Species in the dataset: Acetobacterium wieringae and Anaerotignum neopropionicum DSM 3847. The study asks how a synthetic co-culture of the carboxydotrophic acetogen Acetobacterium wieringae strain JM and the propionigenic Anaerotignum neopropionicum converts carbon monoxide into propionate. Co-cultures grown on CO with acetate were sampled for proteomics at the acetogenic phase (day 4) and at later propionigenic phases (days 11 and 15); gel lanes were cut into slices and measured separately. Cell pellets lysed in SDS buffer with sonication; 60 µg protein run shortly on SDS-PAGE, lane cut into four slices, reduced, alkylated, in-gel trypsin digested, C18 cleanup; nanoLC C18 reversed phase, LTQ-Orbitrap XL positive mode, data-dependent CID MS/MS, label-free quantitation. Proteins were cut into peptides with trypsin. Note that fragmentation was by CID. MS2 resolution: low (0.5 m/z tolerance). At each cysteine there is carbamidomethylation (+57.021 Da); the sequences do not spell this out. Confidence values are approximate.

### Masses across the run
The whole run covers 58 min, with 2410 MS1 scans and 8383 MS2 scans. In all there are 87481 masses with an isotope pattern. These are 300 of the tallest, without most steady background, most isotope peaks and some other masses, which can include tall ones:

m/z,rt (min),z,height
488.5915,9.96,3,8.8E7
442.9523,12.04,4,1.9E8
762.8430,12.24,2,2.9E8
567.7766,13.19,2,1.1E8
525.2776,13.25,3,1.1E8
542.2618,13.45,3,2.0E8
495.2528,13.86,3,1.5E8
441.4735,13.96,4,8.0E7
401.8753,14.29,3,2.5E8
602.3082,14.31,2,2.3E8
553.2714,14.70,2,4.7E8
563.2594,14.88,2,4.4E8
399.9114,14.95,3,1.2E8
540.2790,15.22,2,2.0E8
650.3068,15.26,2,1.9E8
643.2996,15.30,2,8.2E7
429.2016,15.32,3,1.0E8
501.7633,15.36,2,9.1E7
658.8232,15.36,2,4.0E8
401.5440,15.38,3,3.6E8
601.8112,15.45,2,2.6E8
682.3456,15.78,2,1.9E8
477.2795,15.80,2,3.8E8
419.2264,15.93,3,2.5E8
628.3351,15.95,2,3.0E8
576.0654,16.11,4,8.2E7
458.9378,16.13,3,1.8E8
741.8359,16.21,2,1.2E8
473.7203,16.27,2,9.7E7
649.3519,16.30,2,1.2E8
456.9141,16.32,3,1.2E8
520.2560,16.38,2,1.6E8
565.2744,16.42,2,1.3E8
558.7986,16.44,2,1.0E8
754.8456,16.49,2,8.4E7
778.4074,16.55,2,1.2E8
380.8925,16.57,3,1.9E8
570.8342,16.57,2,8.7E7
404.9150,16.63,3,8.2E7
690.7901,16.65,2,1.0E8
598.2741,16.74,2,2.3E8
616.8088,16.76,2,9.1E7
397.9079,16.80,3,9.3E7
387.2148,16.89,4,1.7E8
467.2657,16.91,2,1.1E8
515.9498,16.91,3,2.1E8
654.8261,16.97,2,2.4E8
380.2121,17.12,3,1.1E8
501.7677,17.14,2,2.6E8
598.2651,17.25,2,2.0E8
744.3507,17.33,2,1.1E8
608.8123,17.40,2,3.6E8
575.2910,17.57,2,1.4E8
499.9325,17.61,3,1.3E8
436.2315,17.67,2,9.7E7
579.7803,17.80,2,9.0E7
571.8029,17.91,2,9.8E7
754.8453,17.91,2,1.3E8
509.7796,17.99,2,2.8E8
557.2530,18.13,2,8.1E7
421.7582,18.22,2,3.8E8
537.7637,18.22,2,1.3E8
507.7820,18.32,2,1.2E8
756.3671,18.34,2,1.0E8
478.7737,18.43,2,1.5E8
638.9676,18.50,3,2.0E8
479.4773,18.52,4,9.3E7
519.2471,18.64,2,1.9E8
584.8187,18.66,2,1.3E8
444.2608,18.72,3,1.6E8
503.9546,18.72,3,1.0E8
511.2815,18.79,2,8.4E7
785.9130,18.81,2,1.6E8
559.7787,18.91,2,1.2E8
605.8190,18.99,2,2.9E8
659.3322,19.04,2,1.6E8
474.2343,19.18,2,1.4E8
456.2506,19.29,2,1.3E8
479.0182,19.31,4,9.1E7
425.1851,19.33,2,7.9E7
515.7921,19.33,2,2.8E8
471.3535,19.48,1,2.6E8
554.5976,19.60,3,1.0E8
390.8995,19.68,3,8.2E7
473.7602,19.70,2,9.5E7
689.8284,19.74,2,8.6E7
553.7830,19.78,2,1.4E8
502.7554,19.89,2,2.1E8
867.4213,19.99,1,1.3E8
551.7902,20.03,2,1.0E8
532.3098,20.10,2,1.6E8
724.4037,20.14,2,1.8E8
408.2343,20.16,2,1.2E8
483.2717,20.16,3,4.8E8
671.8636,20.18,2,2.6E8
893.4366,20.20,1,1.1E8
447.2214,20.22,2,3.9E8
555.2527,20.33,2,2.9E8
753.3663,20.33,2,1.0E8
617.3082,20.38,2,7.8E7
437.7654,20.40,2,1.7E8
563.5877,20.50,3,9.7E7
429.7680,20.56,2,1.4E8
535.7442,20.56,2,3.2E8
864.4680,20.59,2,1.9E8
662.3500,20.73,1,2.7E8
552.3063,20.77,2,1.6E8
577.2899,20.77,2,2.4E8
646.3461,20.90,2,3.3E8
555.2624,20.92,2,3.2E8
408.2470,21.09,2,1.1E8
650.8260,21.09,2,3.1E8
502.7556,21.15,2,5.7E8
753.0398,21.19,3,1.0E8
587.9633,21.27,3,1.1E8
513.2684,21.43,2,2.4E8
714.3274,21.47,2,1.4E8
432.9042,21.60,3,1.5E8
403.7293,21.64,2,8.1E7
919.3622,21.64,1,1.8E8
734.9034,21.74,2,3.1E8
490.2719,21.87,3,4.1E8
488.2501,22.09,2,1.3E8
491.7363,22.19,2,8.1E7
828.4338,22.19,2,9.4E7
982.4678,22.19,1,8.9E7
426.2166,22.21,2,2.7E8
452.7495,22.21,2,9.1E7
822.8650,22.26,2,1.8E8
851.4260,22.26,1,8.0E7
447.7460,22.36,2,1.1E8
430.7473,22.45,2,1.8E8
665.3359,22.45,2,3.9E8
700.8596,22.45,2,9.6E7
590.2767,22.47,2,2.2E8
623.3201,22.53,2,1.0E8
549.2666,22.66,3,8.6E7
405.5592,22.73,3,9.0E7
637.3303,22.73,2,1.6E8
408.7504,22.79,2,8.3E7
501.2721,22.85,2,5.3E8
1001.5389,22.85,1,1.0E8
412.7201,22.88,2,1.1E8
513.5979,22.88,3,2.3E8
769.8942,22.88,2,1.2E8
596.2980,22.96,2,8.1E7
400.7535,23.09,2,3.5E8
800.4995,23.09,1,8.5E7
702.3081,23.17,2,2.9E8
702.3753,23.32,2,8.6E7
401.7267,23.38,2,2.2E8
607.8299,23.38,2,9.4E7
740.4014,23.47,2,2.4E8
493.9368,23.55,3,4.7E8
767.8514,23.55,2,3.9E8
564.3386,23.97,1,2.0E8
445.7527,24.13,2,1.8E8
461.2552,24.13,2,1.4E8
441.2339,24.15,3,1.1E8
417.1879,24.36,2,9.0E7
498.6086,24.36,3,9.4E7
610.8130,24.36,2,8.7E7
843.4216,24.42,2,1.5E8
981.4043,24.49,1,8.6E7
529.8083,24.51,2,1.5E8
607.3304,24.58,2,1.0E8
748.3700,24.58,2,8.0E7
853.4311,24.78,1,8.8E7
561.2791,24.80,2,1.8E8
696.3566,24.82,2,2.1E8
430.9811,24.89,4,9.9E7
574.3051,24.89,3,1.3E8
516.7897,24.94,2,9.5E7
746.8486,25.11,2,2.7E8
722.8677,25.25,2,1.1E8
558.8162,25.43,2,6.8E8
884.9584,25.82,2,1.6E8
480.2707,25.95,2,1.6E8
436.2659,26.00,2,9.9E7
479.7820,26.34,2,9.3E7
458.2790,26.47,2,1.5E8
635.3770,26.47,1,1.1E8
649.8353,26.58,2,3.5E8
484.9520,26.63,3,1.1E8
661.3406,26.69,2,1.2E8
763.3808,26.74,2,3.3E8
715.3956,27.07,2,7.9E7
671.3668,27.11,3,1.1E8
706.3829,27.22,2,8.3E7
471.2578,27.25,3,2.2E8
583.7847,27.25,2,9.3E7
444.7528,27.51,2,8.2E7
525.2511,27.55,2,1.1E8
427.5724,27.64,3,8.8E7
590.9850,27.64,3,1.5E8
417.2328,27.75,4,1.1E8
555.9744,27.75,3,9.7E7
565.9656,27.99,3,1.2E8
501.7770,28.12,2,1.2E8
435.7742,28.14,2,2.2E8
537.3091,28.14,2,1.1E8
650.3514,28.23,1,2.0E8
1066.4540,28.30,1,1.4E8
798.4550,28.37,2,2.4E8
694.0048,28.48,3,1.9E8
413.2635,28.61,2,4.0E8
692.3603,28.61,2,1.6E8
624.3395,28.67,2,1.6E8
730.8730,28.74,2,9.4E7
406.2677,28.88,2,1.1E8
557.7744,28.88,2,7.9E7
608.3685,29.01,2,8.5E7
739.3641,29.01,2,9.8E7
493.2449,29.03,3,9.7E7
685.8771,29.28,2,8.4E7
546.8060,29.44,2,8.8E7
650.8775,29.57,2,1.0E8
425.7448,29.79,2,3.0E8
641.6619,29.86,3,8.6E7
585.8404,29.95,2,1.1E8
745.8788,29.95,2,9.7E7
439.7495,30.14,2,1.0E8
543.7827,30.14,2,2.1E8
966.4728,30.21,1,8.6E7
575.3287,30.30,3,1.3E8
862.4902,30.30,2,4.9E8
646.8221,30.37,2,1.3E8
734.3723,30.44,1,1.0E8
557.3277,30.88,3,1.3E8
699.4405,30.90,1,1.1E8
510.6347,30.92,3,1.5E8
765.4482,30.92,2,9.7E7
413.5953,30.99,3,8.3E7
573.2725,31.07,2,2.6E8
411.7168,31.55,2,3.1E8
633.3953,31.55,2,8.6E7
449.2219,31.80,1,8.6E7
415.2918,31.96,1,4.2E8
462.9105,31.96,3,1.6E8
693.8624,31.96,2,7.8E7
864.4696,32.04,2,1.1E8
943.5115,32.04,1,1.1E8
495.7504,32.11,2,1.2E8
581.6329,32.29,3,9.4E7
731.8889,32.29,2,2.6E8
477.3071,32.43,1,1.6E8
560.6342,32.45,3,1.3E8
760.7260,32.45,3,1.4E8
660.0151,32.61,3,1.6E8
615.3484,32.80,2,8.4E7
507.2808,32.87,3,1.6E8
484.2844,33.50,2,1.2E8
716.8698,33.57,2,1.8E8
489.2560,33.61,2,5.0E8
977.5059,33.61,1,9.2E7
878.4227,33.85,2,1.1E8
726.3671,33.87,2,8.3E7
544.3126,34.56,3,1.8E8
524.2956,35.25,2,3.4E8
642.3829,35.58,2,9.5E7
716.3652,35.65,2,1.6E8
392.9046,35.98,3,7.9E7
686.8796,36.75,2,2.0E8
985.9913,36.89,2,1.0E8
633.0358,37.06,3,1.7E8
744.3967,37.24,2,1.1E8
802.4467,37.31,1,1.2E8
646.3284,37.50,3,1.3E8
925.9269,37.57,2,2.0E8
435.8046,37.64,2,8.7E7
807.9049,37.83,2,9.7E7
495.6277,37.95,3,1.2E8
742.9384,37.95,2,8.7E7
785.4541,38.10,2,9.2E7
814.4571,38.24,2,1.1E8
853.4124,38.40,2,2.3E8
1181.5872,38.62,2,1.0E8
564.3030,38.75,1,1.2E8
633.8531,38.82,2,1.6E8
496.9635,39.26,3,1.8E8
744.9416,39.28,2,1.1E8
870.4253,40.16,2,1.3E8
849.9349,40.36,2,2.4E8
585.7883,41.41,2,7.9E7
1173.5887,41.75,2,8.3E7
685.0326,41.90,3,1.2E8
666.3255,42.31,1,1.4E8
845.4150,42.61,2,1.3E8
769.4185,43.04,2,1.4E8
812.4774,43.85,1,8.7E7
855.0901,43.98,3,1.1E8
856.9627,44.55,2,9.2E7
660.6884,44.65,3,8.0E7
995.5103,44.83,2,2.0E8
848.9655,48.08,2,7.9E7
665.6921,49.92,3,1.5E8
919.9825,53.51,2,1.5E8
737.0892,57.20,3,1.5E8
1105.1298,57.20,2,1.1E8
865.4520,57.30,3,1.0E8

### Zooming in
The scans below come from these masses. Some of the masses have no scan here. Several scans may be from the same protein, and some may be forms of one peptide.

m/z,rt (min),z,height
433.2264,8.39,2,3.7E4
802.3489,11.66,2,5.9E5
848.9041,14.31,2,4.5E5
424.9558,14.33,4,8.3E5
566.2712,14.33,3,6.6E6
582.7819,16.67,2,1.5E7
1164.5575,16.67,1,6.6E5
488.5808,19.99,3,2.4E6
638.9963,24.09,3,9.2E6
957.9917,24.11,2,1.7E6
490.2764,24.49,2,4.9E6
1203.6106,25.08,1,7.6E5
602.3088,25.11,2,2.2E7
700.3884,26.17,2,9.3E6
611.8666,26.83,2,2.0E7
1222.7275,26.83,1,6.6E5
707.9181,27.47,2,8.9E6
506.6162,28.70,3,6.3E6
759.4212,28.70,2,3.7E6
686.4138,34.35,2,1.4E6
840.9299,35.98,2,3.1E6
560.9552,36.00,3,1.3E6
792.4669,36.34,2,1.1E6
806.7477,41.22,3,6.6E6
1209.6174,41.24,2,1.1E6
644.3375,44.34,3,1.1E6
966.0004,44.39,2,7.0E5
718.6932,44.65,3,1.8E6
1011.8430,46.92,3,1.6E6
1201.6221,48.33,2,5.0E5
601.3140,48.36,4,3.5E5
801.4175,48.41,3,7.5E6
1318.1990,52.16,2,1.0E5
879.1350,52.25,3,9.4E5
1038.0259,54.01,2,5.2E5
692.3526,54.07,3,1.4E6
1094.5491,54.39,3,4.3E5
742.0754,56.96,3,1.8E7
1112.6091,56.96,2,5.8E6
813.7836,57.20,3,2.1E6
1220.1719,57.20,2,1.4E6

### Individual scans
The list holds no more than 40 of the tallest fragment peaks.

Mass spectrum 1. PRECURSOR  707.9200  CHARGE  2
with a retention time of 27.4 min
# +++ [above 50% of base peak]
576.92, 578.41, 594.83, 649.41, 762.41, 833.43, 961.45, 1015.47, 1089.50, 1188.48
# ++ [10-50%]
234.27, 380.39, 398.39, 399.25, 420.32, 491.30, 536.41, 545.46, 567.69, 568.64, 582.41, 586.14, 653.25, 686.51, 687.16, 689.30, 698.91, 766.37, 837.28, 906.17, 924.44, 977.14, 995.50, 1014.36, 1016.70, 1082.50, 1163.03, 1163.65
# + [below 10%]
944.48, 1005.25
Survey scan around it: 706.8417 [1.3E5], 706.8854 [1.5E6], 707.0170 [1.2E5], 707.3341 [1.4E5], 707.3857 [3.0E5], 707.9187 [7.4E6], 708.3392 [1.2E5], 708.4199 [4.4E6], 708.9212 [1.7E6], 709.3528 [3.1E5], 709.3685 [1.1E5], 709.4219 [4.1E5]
Ion assignments:
234.27 → y2+
420.32 → y4+
491.30 → y5+
578.41 → y6+
649.41 → y7+
762.41 → y8+
833.43 → y9+
961.45 → y10+
1089.50 → y11+
545.46 → y11++
1188.48 → y12+
594.83 → y12++
582.41 → b5+
653.25 → b6+
766.37 → b7+
837.28 → b8+
924.44 → b9+
995.50 → b10+
1082.50 → b11+
944.48 → y10-NH3+
536.41 → y11-H2O++
1163.65 → b12-H2O+
698.91 → parent-H2O++
Assignment: LIVQQAIASASVSK
Conf.: 99%

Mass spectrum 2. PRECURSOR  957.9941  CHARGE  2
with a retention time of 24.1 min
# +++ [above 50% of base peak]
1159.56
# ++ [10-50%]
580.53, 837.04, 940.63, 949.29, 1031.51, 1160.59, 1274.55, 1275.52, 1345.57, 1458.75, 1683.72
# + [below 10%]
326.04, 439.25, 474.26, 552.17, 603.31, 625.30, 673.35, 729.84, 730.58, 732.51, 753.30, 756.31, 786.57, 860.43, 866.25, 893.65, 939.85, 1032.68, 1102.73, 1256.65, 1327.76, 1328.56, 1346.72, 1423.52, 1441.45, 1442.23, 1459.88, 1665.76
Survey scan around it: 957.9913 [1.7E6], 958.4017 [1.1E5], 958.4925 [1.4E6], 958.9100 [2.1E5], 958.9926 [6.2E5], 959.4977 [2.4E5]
Ion assignments:
474.26 → y4+
603.31 → y5+
732.51 → y6+
860.43 → y7+
1031.51 → y9+
1102.73 → y10+
1159.56 → y11+
580.53 → y11++
1274.55 → y12+
1345.57 → y13+
673.35 → y13++
1458.75 → y14+
729.84 → y14++
786.57 → y15++
837.04 → y16++
893.65 → y17++
756.31 → b7+
1683.72 → b16+
1256.65 → y12-H2O+
1327.76 → y13-H2O+
326.04 → b3-H2O+
439.25 → b4-H2O+
1665.76 → b16-H2O+
949.29 → parent-H2O++
1032.68 → y9+ M+1
1160.59 → y11+ M+1
1275.52 → y12+ M+1
1346.72 → y13+ M+1
1459.88 → y14+ M+1
Assignment: ELTIIADGAGNKEEIEGR
Conf.: 99%

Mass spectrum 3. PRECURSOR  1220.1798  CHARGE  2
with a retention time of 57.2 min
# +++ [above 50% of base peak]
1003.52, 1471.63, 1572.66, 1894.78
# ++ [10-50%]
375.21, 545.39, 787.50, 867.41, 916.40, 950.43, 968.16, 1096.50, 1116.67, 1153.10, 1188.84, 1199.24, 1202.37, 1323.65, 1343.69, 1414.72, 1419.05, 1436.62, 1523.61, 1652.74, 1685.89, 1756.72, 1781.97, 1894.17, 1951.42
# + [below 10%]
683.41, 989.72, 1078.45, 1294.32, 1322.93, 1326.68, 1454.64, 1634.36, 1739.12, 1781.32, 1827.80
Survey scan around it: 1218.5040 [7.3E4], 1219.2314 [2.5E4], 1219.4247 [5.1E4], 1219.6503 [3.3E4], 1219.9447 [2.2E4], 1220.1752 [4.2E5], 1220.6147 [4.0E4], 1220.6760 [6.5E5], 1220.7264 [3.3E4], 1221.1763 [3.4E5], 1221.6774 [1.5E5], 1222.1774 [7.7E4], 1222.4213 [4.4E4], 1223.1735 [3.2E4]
Ion assignments:
375.21 → y3+
545.39 → y5+
787.50 → y7+
916.40 → y8+
1003.52 → y9+
1116.67 → y10+
1343.69 → y12+
1414.72 → y13+
1471.63 → y14+
1572.66 → y15+
1685.89 → y16+
1756.72 → y17+
1827.80 → y18+
683.41 → b7+
867.41 → b9+
968.16 → b10+
1096.50 → b12+
1323.65 → b14+
1436.62 → b15+
1523.61 → b16+
1652.74 → b17+
1781.97 → b18+
1894.78 → b19+
1326.68 → y12-NH3+
1454.64 → y14-NH3+
1739.12 → y17-H2O+
950.43 → b10-H2O+
1078.45 → b12-H2O+
Assignment: AQLADIAALTGAQVISEEIGLDLK
Conf.: 90%

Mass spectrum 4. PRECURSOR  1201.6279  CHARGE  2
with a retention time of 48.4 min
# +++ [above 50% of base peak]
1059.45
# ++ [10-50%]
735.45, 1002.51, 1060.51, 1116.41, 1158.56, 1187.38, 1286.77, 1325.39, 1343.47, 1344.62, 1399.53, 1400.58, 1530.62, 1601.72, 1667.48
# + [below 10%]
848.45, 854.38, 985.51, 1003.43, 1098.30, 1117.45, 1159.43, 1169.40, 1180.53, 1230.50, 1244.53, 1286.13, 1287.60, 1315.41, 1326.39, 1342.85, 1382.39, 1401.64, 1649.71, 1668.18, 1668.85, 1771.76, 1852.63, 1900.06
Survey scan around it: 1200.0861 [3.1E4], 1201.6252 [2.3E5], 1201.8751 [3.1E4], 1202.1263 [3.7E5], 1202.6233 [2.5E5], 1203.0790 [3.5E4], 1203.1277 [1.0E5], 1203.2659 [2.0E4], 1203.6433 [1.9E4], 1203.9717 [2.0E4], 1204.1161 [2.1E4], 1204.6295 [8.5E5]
Ion assignments:
735.45 → y8+
848.45 → y9+
1002.51 → y11+
1059.45 → y12+
1158.56 → y13+
1286.77 → y15+
1399.53 → y16+
1530.62 → y17+
1601.72 → y18+
1771.76 → y20+
1900.06 → y22+
1116.41 → b12+
1187.38 → b13+
1244.53 → b14+
1343.47 → b15+
1400.58 → b16+
1667.48 → b19+
1852.63 → b21+
854.38 → b10-H2O+
1098.30 → b12-H2O+
1169.40 → b13-H2O+
1325.39 → b15-H2O+
1649.71 → b19-H2O+
1060.51 → y12+ M+1
1117.45 → b12+ M+1
1287.60 → y15+ M+1
1326.39 → b15-H2O+ M+1
1344.62 → b15+ M+1
1401.64 → b16+ M+1
Assignment: ACSAIGAGIAMIAGVGPGIGQGFAAGK
Conf.: 99%

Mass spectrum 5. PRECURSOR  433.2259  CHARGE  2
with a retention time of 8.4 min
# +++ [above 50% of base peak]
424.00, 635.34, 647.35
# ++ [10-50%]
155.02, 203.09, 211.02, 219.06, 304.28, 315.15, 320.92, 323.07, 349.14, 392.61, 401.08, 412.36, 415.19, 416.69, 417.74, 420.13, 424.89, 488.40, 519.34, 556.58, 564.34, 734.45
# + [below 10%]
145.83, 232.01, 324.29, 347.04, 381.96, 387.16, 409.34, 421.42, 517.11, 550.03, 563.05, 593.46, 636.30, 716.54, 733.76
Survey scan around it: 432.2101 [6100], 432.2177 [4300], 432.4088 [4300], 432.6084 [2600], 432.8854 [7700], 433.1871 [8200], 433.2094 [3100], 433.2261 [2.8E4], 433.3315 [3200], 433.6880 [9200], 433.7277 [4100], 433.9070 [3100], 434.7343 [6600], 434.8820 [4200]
Ion assignments:
349.14 → y3+
519.34 → y5+
647.35 → y6+
734.45 → y7+
219.06 → b2+
347.04 → b3+
517.11 → b5+
401.08 → b4-NH3+
424.00 → parent-H2O++
Assignment: MSQAVTTK
Conf.: 80%

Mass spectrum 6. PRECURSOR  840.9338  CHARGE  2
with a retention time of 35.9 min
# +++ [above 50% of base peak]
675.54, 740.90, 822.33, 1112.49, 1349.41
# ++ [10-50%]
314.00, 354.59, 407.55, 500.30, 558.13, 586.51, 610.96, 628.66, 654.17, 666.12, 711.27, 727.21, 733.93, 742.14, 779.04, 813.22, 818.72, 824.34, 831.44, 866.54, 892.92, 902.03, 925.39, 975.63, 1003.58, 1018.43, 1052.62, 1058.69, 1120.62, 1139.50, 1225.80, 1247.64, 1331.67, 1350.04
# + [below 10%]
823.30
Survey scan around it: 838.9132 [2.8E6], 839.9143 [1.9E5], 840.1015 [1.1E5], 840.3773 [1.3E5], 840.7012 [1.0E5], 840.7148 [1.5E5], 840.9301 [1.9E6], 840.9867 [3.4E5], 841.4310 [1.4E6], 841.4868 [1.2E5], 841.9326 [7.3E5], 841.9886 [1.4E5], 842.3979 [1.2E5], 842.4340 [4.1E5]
Ion assignments:
866.54 → y8+
1052.62 → y10+
1139.50 → y11+
1349.41 → y13+
675.54 → y13++
740.90 → y14++
1331.67 → y13-H2O+
314.00 → b3-H2O+
Assignment: VTMPISSVSVDAFEAK
Conf.: 90%

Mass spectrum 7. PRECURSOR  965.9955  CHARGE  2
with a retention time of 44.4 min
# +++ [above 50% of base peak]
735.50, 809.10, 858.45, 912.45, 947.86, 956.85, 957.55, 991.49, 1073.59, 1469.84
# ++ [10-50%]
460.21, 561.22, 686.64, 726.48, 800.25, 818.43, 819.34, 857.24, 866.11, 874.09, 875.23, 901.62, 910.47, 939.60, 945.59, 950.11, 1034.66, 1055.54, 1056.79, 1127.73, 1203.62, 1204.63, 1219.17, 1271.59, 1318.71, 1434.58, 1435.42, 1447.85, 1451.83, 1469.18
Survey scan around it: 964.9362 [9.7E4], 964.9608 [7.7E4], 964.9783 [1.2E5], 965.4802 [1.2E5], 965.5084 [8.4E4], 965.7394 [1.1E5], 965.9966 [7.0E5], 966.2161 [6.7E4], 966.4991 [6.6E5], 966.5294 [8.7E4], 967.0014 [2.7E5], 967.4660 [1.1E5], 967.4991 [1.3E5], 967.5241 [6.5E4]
Ion assignments:
460.21 → y4+
686.64 → y6+
858.45 → y8+
1056.79 → y10+
1127.73 → y11+
1271.59 → y13+
1469.84 → y15+
735.50 → y15++
809.10 → y16++
875.23 → b10+
1073.59 → b12+
939.60 → y9-H2O+
1451.83 → y15-H2O+
726.48 → y15-H2O++
1055.54 → b12-H2O+
956.85 → parent-H2O++
Assignment: GAGEFPTGSAVVGDIIDVAR
Conf.: 99%

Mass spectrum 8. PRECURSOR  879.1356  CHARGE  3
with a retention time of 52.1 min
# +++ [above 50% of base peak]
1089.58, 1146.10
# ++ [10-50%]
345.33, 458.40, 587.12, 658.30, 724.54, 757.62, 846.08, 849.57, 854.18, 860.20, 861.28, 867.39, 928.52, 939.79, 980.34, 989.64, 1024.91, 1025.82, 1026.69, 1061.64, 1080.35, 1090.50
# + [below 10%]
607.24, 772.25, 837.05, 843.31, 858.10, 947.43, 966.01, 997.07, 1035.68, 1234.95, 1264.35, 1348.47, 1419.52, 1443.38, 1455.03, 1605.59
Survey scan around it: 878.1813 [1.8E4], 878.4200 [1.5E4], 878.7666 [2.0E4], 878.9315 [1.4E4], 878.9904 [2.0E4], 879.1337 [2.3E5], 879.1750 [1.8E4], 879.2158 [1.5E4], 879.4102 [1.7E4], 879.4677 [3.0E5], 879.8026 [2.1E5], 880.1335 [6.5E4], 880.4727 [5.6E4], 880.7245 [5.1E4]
Ion assignments:
345.33 → y3+
458.40 → y4+
658.30 → y6+
757.62 → y7+
1061.64 → y21++
989.64 → b20++
1024.91 → b21++
1089.58 → b22++
1146.10 → b23++
846.08 → b17-H2O++
Assignment: SALQNATSVASSFLTTEAVVAELPTK
Conf.: 90%

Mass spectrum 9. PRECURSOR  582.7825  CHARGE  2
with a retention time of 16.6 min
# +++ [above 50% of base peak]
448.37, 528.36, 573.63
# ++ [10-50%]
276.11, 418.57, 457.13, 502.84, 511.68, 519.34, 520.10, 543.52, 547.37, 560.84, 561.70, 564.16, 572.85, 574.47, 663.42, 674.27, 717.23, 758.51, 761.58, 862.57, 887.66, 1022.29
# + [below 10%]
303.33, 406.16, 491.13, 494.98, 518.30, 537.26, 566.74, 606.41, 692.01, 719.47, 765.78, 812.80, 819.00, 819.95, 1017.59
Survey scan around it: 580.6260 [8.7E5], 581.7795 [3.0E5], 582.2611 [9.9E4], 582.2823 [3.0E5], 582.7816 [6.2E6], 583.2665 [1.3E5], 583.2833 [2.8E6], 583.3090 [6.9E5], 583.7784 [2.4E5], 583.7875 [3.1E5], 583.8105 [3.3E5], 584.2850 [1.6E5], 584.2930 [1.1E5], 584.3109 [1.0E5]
Ion assignments:
276.11 → y2+
448.37 → y4+
674.27 → y6+
761.58 → y7+
862.57 → y8+
1022.29 → y9+
511.68 → y9++
547.37 → y10++
303.33 → b3+
491.13 → b5+
717.23 → b7+
573.63 → parent-H2O++
Assignment: AACTSLIGDEK
Conf.: 99%

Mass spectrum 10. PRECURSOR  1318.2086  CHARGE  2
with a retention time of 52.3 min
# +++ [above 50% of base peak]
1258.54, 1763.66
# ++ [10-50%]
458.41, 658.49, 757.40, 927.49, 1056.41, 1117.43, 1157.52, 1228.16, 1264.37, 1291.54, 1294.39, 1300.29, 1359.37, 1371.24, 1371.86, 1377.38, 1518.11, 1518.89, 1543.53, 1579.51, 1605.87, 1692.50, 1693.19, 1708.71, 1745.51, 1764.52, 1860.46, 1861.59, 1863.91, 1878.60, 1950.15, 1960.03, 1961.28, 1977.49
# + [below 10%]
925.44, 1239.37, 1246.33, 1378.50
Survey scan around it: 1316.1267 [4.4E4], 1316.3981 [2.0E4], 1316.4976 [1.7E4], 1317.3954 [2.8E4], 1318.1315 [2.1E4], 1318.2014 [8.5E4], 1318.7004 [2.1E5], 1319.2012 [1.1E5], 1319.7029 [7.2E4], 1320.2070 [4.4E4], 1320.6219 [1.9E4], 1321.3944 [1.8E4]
The same neutral mass as scan 8, in a different charge state and at about the same time. Recurring here: that scan's y4+, y6+ and y7+.
Ion assignments:
458.41 → y4+
658.49 → y6+
757.40 → y7+
927.49 → y9+
1056.41 → y10+
1157.52 → y11+
1258.54 → y12+
1371.86 → y13+
1518.89 → y14+
1605.87 → y15+
1693.19 → y16+
1763.66 → y17+
1950.15 → y19+
1239.37 → y24++
1117.43 → b12+
1264.37 → b13+
1377.38 → b14+
1579.51 → b16+
1708.71 → b17+
1878.60 → b19+
925.44 → b10-H2O+
1246.33 → b13-H2O+
1960.03 → b20-H2O+
1378.50 → b14+ M+1
1764.52 → y17+ M+1
Assignment: SALQNATSVASSFLTTEAVVAELPTK
Conf.: 90%

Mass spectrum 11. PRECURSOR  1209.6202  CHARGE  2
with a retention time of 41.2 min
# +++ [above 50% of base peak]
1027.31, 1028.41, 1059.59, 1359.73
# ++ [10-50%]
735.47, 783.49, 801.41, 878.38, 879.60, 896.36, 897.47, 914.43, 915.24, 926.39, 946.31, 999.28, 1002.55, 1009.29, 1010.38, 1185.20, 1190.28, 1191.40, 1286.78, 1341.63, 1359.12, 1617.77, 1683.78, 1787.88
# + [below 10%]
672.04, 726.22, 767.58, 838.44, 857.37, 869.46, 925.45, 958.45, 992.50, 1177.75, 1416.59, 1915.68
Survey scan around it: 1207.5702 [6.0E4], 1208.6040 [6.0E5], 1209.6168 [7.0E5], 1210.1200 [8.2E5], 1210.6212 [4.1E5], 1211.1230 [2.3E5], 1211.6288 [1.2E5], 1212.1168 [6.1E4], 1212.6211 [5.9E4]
Compared with scan 4, the neutral mass is about 15.98 Da heavier. Shared peaks include scan 4's y8+, y11+, y12+ and y15+. Moved by the same mass: that scan's b15+ to 1359.73, b16+ to 1416.59, b19+ to 1683.78, y18+ to 1617.77, y20+ to 1787.88.
Ion assignments:
735.47 → y8+
1002.55 → y11+
1059.59 → y12+
1286.78 → y15+
1617.77 → y18+
1787.88 → y20+
958.45 → y22++
801.41 → b9+
1359.73 → b15+
1416.59 → b16+
1683.78 → b19+
783.49 → b9-H2O+
1341.63 → b15-H2O+
Assignment: ACSAIGAGIAM[+15.9949]IAGVGPGIGQGFAAGK
Conf.: 90%

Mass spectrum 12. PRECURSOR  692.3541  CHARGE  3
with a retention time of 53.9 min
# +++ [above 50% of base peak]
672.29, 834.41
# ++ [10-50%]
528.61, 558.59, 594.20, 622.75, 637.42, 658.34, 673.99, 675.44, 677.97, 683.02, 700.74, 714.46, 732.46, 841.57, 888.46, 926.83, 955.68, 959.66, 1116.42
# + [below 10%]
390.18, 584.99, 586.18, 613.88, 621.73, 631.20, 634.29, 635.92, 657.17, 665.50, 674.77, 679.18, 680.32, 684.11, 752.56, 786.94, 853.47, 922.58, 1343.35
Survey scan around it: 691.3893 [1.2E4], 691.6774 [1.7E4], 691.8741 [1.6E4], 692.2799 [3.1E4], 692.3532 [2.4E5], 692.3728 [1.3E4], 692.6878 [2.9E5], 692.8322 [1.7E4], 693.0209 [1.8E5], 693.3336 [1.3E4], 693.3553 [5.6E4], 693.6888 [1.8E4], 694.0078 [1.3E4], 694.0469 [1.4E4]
Compared with scan 4, this peptide measures about 327.20 Da lighter. The peaks in common include scan 4's b12+. Moved by the same mass: scan 4's y11+ to 675.44 (y7+ here), y12+ to 732.46 (y8+ here), y15+ to 959.66 (y11+ here).
Ion assignments:
675.44 → y7+
732.46 → y8+
888.46 → y10+
959.66 → y11+
390.18 → b4+
631.20 → b7+
1116.42 → b12+
594.20 → b13++
622.75 → b14++
672.29 → b15++
700.74 → b16++
834.41 → b19++
955.68 → b22++
658.34 → y7-NH3+
714.46 → y8-H2O+
613.88 → b14-H2O++
Assignment: ACSAIGAGIAMIAGVGPGIGQGF
Conf.: 90%

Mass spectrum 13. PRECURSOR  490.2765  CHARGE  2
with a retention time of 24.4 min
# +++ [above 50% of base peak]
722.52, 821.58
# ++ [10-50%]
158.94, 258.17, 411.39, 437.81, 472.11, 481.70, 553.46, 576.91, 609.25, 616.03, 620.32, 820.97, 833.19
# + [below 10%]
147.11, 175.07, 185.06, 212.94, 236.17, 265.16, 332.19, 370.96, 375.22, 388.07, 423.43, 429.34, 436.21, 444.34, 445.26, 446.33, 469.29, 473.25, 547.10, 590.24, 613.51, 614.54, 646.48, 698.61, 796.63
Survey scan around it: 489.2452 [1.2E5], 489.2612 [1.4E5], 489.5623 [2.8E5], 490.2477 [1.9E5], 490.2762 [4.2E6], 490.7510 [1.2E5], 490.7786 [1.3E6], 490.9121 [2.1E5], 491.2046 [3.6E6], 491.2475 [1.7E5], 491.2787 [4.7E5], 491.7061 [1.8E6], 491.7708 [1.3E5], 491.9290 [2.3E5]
Ion assignments:
147.11 → y1+
609.25 → y5+
722.52 → y6+
821.58 → y7+
411.39 → y7++
158.94 → b2+
258.17 → b3+
833.19 → b8+
Assignment: SAVLDYAIK
Conf.: 80%

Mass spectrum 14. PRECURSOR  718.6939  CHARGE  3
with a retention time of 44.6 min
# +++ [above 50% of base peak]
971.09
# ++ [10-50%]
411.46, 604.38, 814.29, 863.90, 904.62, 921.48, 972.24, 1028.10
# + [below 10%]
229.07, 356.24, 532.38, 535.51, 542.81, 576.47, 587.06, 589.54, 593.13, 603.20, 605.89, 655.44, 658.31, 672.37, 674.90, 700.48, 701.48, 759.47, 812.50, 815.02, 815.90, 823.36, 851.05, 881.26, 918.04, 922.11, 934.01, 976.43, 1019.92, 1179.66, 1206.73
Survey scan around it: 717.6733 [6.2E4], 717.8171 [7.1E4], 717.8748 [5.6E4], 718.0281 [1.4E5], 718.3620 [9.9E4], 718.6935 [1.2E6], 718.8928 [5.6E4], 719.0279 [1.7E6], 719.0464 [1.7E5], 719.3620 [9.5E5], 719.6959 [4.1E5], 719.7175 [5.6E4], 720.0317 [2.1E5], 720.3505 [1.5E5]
Ion assignments:
814.29 → y14++
863.90 → y15++
576.47 → y15+++
921.48 → y16++
971.09 → y17++
1028.10 → y18++
904.62 → b16++
658.31 → b12++ or y6-H2O+
Assignment: VNVDVDVDAMKEYITDISK
Conf.: 90%

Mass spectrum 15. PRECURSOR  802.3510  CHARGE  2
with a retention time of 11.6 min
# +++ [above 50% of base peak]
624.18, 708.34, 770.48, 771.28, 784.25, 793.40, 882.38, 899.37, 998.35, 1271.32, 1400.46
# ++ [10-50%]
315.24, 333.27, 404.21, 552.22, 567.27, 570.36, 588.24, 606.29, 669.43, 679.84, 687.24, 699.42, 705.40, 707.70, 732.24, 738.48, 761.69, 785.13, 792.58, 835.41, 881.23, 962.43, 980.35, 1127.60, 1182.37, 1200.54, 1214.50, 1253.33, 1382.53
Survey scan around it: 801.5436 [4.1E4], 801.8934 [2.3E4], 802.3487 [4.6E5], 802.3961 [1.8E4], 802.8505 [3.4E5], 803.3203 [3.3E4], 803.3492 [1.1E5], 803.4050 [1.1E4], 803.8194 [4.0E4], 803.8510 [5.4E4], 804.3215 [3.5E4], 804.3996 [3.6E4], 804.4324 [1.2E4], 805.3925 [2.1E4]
Ion assignments: -
Assignment: not identified

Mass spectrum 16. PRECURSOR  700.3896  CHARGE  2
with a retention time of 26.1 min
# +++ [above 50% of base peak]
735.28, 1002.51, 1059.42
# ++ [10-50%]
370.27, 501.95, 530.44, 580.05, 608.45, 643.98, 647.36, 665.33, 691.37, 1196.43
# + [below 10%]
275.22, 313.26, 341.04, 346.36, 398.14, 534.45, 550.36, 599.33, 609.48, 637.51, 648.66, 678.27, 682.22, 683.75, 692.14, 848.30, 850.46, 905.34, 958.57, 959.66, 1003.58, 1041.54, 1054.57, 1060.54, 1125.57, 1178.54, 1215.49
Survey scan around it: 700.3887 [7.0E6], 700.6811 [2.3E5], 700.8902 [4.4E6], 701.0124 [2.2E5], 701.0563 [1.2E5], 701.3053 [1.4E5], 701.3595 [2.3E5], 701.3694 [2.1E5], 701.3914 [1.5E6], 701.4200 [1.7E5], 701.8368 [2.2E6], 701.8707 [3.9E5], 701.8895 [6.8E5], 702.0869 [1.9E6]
Relative to scan 4, the neutral mass is about 1002.48 Da lighter. Shared peaks include scan 4's y8+, y9+, y11+ and y12+. Shifted by that mass: scan 4's b15+ to 341.04 (b4+ here), b16+ to 398.14 (b5+ here), b19+ to 665.33 (b8+ here), b21+ to 850.46 (b10+ here).
Ion assignments:
275.22 → y3+
346.36 → y4+
550.36 → y6+
678.27 → y7+
735.28 → y8+
848.30 → y9+
905.34 → y10+
1002.51 → y11+
501.95 → y11++
1059.42 → y12+
530.44 → y12++
580.05 → y13++
1215.49 → y14+
608.45 → y14++
643.98 → y15++
341.04 → b4+
398.14 → b5+
665.33 → b8+
850.46 → b10+
1054.57 → b12+
1125.57 → b13+
1196.43 → b14+
1041.54 → y12-H2O+
647.36 → b8-H2O+
1178.54 → b14-H2O+
313.26 → a4+
370.27 → a5+
691.37 → parent-H2O++
1003.58 → y11+ M+1
1060.54 → y12+ M+1
Assignment: IAGVGPGIGQGFAAGK
Conf.: 99%

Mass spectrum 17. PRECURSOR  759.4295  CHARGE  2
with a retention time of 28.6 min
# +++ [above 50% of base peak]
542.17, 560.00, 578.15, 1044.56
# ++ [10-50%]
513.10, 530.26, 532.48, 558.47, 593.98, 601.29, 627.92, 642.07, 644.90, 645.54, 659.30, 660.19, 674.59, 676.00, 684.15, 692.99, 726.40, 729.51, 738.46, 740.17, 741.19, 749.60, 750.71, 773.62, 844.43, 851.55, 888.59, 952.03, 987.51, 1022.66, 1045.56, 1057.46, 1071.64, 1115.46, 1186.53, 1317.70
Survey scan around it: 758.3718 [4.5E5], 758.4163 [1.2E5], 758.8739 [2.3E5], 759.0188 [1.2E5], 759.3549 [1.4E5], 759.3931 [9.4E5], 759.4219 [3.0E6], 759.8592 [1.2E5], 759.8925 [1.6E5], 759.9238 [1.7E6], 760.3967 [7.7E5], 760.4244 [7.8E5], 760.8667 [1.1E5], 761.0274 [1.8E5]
Ion assignments:
532.48 → y5+
645.54 → y6+
773.62 → y7+
888.59 → y8+
987.51 → y9+
1044.56 → y10+
1115.46 → y11+
558.47 → y11++
1186.53 → y12+
593.98 → y12++
1317.70 → y13+
659.30 → y13++
1057.46 → b11+
513.10 → b6-H2O+
1045.56 → y10+ M+1
Assignment: SLMAAGVDKLANTVK
Conf.: 90%

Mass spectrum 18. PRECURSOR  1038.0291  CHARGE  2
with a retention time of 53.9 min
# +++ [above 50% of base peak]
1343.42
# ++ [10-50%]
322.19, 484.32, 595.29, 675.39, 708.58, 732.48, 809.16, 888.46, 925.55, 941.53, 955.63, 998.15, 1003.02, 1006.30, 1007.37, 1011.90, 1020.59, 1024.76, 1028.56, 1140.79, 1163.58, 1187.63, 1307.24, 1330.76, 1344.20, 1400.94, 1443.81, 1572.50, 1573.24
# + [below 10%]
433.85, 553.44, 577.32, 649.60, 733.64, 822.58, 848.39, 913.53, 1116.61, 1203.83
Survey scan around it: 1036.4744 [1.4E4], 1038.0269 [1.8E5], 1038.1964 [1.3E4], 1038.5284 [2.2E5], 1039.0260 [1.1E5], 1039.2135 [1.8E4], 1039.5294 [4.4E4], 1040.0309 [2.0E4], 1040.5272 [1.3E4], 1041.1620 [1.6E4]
The same neutral mass as scan 12, at another charge and at about the same time. Shared peaks include scan 12's b12+, y7+, y8+ and y10+.
Ion assignments:
675.39 → y7+
732.48 → y8+
888.46 → y10+
1203.83 → y13+
1116.61 → b12+
1187.63 → b13+
1343.42 → b15+
1400.94 → b16+
941.53 → y11-H2O+
913.53 → y21-H2O++
733.64 → y8+ M+1
Assignment: ACSAIGAGIAMIAGVGPGIGQGF
Conf.: 90%

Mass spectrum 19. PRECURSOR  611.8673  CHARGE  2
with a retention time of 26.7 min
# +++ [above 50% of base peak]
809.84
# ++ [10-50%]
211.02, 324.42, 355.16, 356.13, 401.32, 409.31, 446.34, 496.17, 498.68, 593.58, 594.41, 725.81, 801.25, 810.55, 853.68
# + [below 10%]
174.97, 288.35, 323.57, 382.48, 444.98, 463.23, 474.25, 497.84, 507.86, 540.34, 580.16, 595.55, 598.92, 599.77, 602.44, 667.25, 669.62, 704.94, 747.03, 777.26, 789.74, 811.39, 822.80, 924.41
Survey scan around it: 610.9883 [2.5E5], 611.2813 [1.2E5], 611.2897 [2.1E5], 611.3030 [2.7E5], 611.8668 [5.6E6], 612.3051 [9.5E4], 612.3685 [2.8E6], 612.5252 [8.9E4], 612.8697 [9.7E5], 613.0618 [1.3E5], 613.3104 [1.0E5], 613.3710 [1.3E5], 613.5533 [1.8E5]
Ion assignments:
288.35 → y2+
401.32 → y3+
725.81 → y6+
853.68 → y8+
463.23 → y9++
822.80 → b9+
593.58 → y5-H2O+
409.31 → b5-H2O+
498.68 → y10++ or b6+
Assignment: NIAAGANPIILR
Conf.: 99%

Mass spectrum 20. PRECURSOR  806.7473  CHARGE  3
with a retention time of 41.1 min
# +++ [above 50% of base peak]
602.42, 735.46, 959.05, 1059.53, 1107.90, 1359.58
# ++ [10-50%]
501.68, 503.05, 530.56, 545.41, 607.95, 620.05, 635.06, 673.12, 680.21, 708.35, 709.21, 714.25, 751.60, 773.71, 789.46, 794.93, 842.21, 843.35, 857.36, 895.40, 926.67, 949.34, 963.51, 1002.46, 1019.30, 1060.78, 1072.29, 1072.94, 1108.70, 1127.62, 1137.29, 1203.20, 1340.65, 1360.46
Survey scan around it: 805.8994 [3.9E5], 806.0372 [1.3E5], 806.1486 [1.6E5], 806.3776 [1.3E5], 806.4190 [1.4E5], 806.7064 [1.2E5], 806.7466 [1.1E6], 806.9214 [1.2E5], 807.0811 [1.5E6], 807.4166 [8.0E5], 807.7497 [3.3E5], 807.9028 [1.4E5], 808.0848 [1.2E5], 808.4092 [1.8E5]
The same neutral mass as scan 11, at another charge and at about the same time. The peaks in common include scan 11's b15+, y8+, y11+ and y12+.
Ion assignments:
735.46 → y8+
1002.46 → y11+
501.68 → y11++
1059.53 → y12+
773.71 → y17++
503.05 → b5+
1019.30 → b11+
602.42 → b13++
1359.58 → b15+
680.21 → b15++
709.21 → b16++
842.21 → b19++
963.51 → b22++
1072.94 → b24++
1107.90 → b25++
1127.62 → b26-H2O++
1360.46 → b15+ M+1
Assignment: ACSAIGAGIAM[+15.9949]IAGVGPGIGQGFAAGK
Conf.: 90%

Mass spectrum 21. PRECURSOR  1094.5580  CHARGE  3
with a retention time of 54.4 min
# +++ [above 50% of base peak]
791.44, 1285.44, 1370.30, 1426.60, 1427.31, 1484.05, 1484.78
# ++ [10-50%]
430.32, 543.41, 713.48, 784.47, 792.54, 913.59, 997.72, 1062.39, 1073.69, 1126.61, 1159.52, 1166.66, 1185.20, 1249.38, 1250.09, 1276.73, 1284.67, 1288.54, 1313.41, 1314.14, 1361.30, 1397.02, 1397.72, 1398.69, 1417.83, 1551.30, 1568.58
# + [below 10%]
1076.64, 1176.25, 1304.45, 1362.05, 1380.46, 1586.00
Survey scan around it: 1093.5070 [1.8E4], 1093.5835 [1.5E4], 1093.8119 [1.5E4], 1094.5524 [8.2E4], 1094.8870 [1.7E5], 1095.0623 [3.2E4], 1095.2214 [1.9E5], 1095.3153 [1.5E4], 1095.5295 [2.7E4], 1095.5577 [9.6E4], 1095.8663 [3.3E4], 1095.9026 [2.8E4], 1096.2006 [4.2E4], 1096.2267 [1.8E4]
Ion assignments:
430.32 → y4+
543.41 → y5+
713.48 → y7+
784.47 → y8+
913.59 → y9+
1159.52 → y11+
1284.67 → y24++
997.72 → b18++
1062.39 → b19++
1185.20 → b21++
1250.09 → b22++
1285.44 → b23++
1370.30 → b25++
1426.60 → b26++
1484.05 → b27++
1568.58 → b29++
1126.61 → b20-H2O++
1176.25 → b21-H2O++
1361.30 → b25-H2O++
1417.83 → b26-H2O++
Assignment: VKEM[+15.9949]PLGVGFNALTEEYVEM[+15.9949]VEAGILDPAK
Conf.: 90%

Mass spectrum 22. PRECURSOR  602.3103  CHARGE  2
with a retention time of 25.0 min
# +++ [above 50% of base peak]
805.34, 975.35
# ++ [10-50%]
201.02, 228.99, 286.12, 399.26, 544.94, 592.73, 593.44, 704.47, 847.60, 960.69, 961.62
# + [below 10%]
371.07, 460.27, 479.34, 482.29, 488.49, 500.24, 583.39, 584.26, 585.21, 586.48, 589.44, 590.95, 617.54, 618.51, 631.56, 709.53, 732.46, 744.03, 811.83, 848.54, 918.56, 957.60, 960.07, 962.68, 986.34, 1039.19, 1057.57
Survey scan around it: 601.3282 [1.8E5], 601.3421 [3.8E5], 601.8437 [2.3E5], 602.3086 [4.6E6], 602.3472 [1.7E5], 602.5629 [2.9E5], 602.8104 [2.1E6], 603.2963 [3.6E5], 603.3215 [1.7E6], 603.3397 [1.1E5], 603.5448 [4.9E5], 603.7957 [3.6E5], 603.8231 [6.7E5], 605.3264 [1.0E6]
Ion assignments:
460.27 → y4+
589.44 → y5+
704.47 → y6+
805.34 → y7+
918.56 → y8+
975.35 → y9+
488.49 → y9++
544.94 → y10++
228.99 → b2+
286.12 → b3+
399.26 → b4+
500.24 → b5+
986.34 → b9+
1057.57 → b10+
957.60 → y9-H2O+
479.34 → y9-H2O++
482.29 → b5-H2O+
371.07 → a4+
201.02 → a2+ or y2-NH3+
593.44 → parent-H2O++
Assignment: DLGLTDEEIAK
Conf.: 99%

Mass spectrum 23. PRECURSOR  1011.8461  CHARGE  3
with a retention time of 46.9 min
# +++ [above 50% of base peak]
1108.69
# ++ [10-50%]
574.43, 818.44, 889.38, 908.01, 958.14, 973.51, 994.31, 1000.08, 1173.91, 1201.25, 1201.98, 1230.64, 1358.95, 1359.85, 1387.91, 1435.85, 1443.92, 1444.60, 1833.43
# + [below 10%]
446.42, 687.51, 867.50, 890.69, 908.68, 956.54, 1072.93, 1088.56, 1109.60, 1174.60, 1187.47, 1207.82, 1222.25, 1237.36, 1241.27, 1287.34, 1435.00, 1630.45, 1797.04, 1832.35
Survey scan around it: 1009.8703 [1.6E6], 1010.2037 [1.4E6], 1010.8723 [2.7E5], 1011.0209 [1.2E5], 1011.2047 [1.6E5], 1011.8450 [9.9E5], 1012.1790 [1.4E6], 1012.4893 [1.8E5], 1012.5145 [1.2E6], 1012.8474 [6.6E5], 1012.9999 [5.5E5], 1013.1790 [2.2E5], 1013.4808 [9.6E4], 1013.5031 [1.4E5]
Ion assignments:
446.42 → y4+
574.43 → y5+
687.51 → y6+
818.44 → y7+
889.38 → y8+
1088.56 → y10+
867.50 → b18++
973.51 → b20++
1072.93 → b22++
1108.69 → b23++
1173.91 → b24++
1387.91 → b28++
1000.08 → b21-H2O++
908.01 → b19-H2O++ or y18-H2O++
994.31 → y20-H2O++ or y20-NH3++
1230.64 → b25++ or a13+
1358.95 → y27-H2O++ or b27++
1443.92 → y29-H2O++ or b29++
Assignment: EVATQTNDVAGDGTTTATVLAQAMIQEGLK
Conf.: 90%

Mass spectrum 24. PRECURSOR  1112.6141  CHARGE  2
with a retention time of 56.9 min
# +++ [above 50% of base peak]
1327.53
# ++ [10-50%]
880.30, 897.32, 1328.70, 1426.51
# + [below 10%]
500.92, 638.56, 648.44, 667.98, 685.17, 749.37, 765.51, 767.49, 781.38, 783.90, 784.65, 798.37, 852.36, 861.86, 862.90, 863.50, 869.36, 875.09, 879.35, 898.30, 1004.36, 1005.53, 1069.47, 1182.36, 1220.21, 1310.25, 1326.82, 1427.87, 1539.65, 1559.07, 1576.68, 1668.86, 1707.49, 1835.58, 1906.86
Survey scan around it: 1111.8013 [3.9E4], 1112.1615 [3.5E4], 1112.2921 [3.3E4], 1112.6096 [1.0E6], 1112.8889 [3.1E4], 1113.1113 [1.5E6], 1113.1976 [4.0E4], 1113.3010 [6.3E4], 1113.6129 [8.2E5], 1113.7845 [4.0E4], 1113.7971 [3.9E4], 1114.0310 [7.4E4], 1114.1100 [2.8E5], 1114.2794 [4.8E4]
Ion assignments:
875.09 → y8+
1004.36 → y9+
1327.53 → y12+
1426.51 → y13+
1668.86 → y15+
685.17 → b6+
798.37 → b7+
897.32 → b8+
1576.68 → b14+
1906.86 → b17+
667.98 → b6-NH3+
781.38 → b7-NH3+
879.35 → b8-H2O+
880.30 → b8-NH3+
869.36 → a8+
898.30 → b8+ M+1
1005.53 → y9+ M+1
1328.70 → y12+ M+1
Assignment: ISNIQELVPLLEQVMQANGK
Conf.: 90%

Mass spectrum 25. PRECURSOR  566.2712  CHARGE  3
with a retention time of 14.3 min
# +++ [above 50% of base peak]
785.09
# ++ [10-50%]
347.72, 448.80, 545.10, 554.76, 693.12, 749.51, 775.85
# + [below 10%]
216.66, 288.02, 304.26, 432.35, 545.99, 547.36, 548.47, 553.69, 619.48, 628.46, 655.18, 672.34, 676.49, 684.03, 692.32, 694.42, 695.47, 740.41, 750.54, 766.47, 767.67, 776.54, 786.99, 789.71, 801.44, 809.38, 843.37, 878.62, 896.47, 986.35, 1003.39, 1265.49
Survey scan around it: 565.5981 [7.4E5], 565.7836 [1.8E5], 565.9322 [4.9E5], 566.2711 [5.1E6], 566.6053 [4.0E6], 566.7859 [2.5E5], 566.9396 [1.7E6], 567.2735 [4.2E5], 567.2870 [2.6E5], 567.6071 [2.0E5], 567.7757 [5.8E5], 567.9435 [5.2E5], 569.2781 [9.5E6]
Ion assignments:
432.35 → y3+
216.66 → y3++
547.36 → y4+
694.42 → y5+
347.72 → y5++
809.38 → y6+
896.47 → y7+
448.80 → y7++
628.46 → y10++
693.12 → y11++
749.51 → y12++
785.09 → y13++
672.34 → b6+
801.44 → b7+
1003.39 → b9+
1265.49 → b11+
554.76 → y9-H2O++
619.48 → y10-H2O++
684.03 → y11-H2O++
740.41 → y12-H2O++
775.85 → b13++ or y13-H2O++
695.47 → y5+ M+1
Assignment: KAIEETESDFDREK
Conf.: 99%

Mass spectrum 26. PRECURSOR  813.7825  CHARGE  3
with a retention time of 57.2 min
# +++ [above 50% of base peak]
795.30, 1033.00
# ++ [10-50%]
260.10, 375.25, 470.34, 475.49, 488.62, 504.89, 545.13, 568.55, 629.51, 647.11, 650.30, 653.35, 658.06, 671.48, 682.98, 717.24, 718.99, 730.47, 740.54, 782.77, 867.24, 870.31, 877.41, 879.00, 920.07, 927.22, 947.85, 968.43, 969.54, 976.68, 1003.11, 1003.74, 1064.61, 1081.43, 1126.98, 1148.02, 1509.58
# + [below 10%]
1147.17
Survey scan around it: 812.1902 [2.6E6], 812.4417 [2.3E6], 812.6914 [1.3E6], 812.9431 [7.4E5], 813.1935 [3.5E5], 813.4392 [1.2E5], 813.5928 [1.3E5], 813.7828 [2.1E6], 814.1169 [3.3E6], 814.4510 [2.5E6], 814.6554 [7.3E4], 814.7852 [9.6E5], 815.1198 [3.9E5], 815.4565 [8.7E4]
Same neutral mass as scan 3, in a different charge state and at about the same time. The peaks in common include that scan's b7+, b9+, b10+, y3+, y5+ and y9+.
Ion assignments:
260.10 → y2+
375.25 → y3+
545.13 → y5+
658.06 → y6+
1003.11 → y9+
879.00 → y17++
682.98 → b7+
867.24 → b9+
968.43 → b10+
718.99 → b15++
947.85 → b19++
976.68 → b20++
1033.00 → b21++
1147.17 → b23++
653.35 → b14-H2O++
1081.43 → b22-H2O++
Assignment: AQLADIAALTGAQVISEEIGLDLK
Conf.: 90%

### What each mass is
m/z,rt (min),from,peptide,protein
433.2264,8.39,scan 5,MSQAVTTK (uncertain),"groL, if the peptide is right"
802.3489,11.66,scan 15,not assigned,-
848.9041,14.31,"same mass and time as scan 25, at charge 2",KAIEETESDFDREK,groL
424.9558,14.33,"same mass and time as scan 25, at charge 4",KAIEETESDFDREK,groL
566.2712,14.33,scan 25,KAIEETESDFDREK,groL
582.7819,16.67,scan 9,AACTSLIGDEK,groL
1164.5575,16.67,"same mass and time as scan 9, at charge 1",AACTSLIGDEK,groL
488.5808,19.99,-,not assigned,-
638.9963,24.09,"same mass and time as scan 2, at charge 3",ELTIIADGAGNKEEIEGR,groL
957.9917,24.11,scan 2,ELTIIADGAGNKEEIEGR,groL
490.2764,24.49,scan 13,SAVLDYAIK (uncertain),"Copper amine oxidase-like N-terminal domain-containing protein (A0A136WDV8), if the peptide is right"
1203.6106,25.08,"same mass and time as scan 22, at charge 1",DLGLTDEEIAK,Copper amine oxidase-like N-terminal domain-containing protein (A0A136WDV8)
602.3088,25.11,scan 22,DLGLTDEEIAK,Copper amine oxidase-like N-terminal domain-containing protein (A0A136WDV8)
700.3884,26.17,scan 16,IAGVGPGIGQGFAAGK,ATP synthase subunit c (A0A1F2PFR6)
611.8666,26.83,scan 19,NIAAGANPIILR,groL
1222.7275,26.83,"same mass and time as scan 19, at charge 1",NIAAGANPIILR,groL
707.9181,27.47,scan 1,LIVQQAIASASVSK,Copper amine oxidase-like N-terminal domain-containing protein (A0A136WDV8)
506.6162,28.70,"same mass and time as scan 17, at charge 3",SLMAAGVDKLANTVK,groL
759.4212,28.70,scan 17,SLMAAGVDKLANTVK,groL
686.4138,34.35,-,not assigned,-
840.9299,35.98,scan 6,VTMPISSVSVDAFEAK,Copper amine oxidase-like N-terminal domain-containing protein (A0A136WDV8)
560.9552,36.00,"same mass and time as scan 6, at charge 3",VTMPISSVSVDAFEAK,Copper amine oxidase-like N-terminal domain-containing protein (A0A136WDV8)
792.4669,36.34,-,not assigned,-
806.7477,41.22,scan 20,ACSAIGAGIAM[+15.9949]IAGVGPGIGQGFAAGK,ATP synthase subunit c (A0A1F2PFR6)
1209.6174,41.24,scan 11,ACSAIGAGIAM[+15.9949]IAGVGPGIGQGFAAGK,ATP synthase subunit c (A0A1F2PFR6)
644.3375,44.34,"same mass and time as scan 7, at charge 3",GAGEFPTGSAVVGDIIDVAR,hom
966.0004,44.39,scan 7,GAGEFPTGSAVVGDIIDVAR,hom
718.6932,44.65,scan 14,VNVDVDVDAMKEYITDISK,Copper amine oxidase-like N-terminal domain-containing protein (A0A136WDV8)
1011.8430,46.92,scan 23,EVATQTNDVAGDGTTTATVLAQAMIQEGLK,groL
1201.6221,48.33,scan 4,ACSAIGAGIAMIAGVGPGIGQGFAAGK,ATP synthase subunit c (A0A1F2PFR6)
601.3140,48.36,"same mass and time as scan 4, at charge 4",ACSAIGAGIAMIAGVGPGIGQGFAAGK,ATP synthase subunit c (A0A1F2PFR6)
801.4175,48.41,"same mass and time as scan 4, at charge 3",ACSAIGAGIAMIAGVGPGIGQGFAAGK,ATP synthase subunit c (A0A1F2PFR6)
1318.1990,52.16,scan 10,SALQNATSVASSFLTTEAVVAELPTK,groL
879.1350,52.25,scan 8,SALQNATSVASSFLTTEAVVAELPTK,groL
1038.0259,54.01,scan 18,ACSAIGAGIAMIAGVGPGIGQGF,ATP synthase subunit c (A0A1F2PFR6)
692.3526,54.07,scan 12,ACSAIGAGIAMIAGVGPGIGQGF,ATP synthase subunit c (A0A1F2PFR6)
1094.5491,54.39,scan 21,VKEM[+15.9949]PLGVGFNALTEEYVEM[+15.9949]VEAGILDPAK,groL
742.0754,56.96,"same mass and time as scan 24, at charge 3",ISNIQELVPLLEQVMQANGK,groL
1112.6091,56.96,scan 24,ISNIQELVPLLEQVMQANGK,groL
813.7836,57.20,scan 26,AQLADIAALTGAQVISEEIGLDLK,groL
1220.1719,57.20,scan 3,AQLADIAALTGAQVISEEIGLDLK,groL

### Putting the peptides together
- Scans 1, 6, 14 and 22: 4 peptides of Copper amine oxidase-like N-terminal domain-containing protein (CLNEO_20600, A0A136WDV8, Anaerotignum neopropionicum). These scans cover residues 48-66, 184-194, 306-319 and 368-383 of its 512 residues. Scan 13 may belong here too.
- Scans 2, 3, 8, 9, 10, 17, 19, 21, 23, 24, 25 and 26: 10 peptides of Chaperonin GroEL (groL, A0A136WF42, Anaerotignum neopropionicum). These scans cover residues 13-27, 75-116, 225-244, 285-308, 326-343, 349-362, 426-436, 468-497 and 501-526 of its 542 residues. Scan 5 may belong here too.
- Scans 4, 11, 12, 16, 18 and 20: 3 peptides of ATP synthase subunit c (atpE_2, A0A1F2PFR6). These scans cover residues 9-35 of its 83 residues.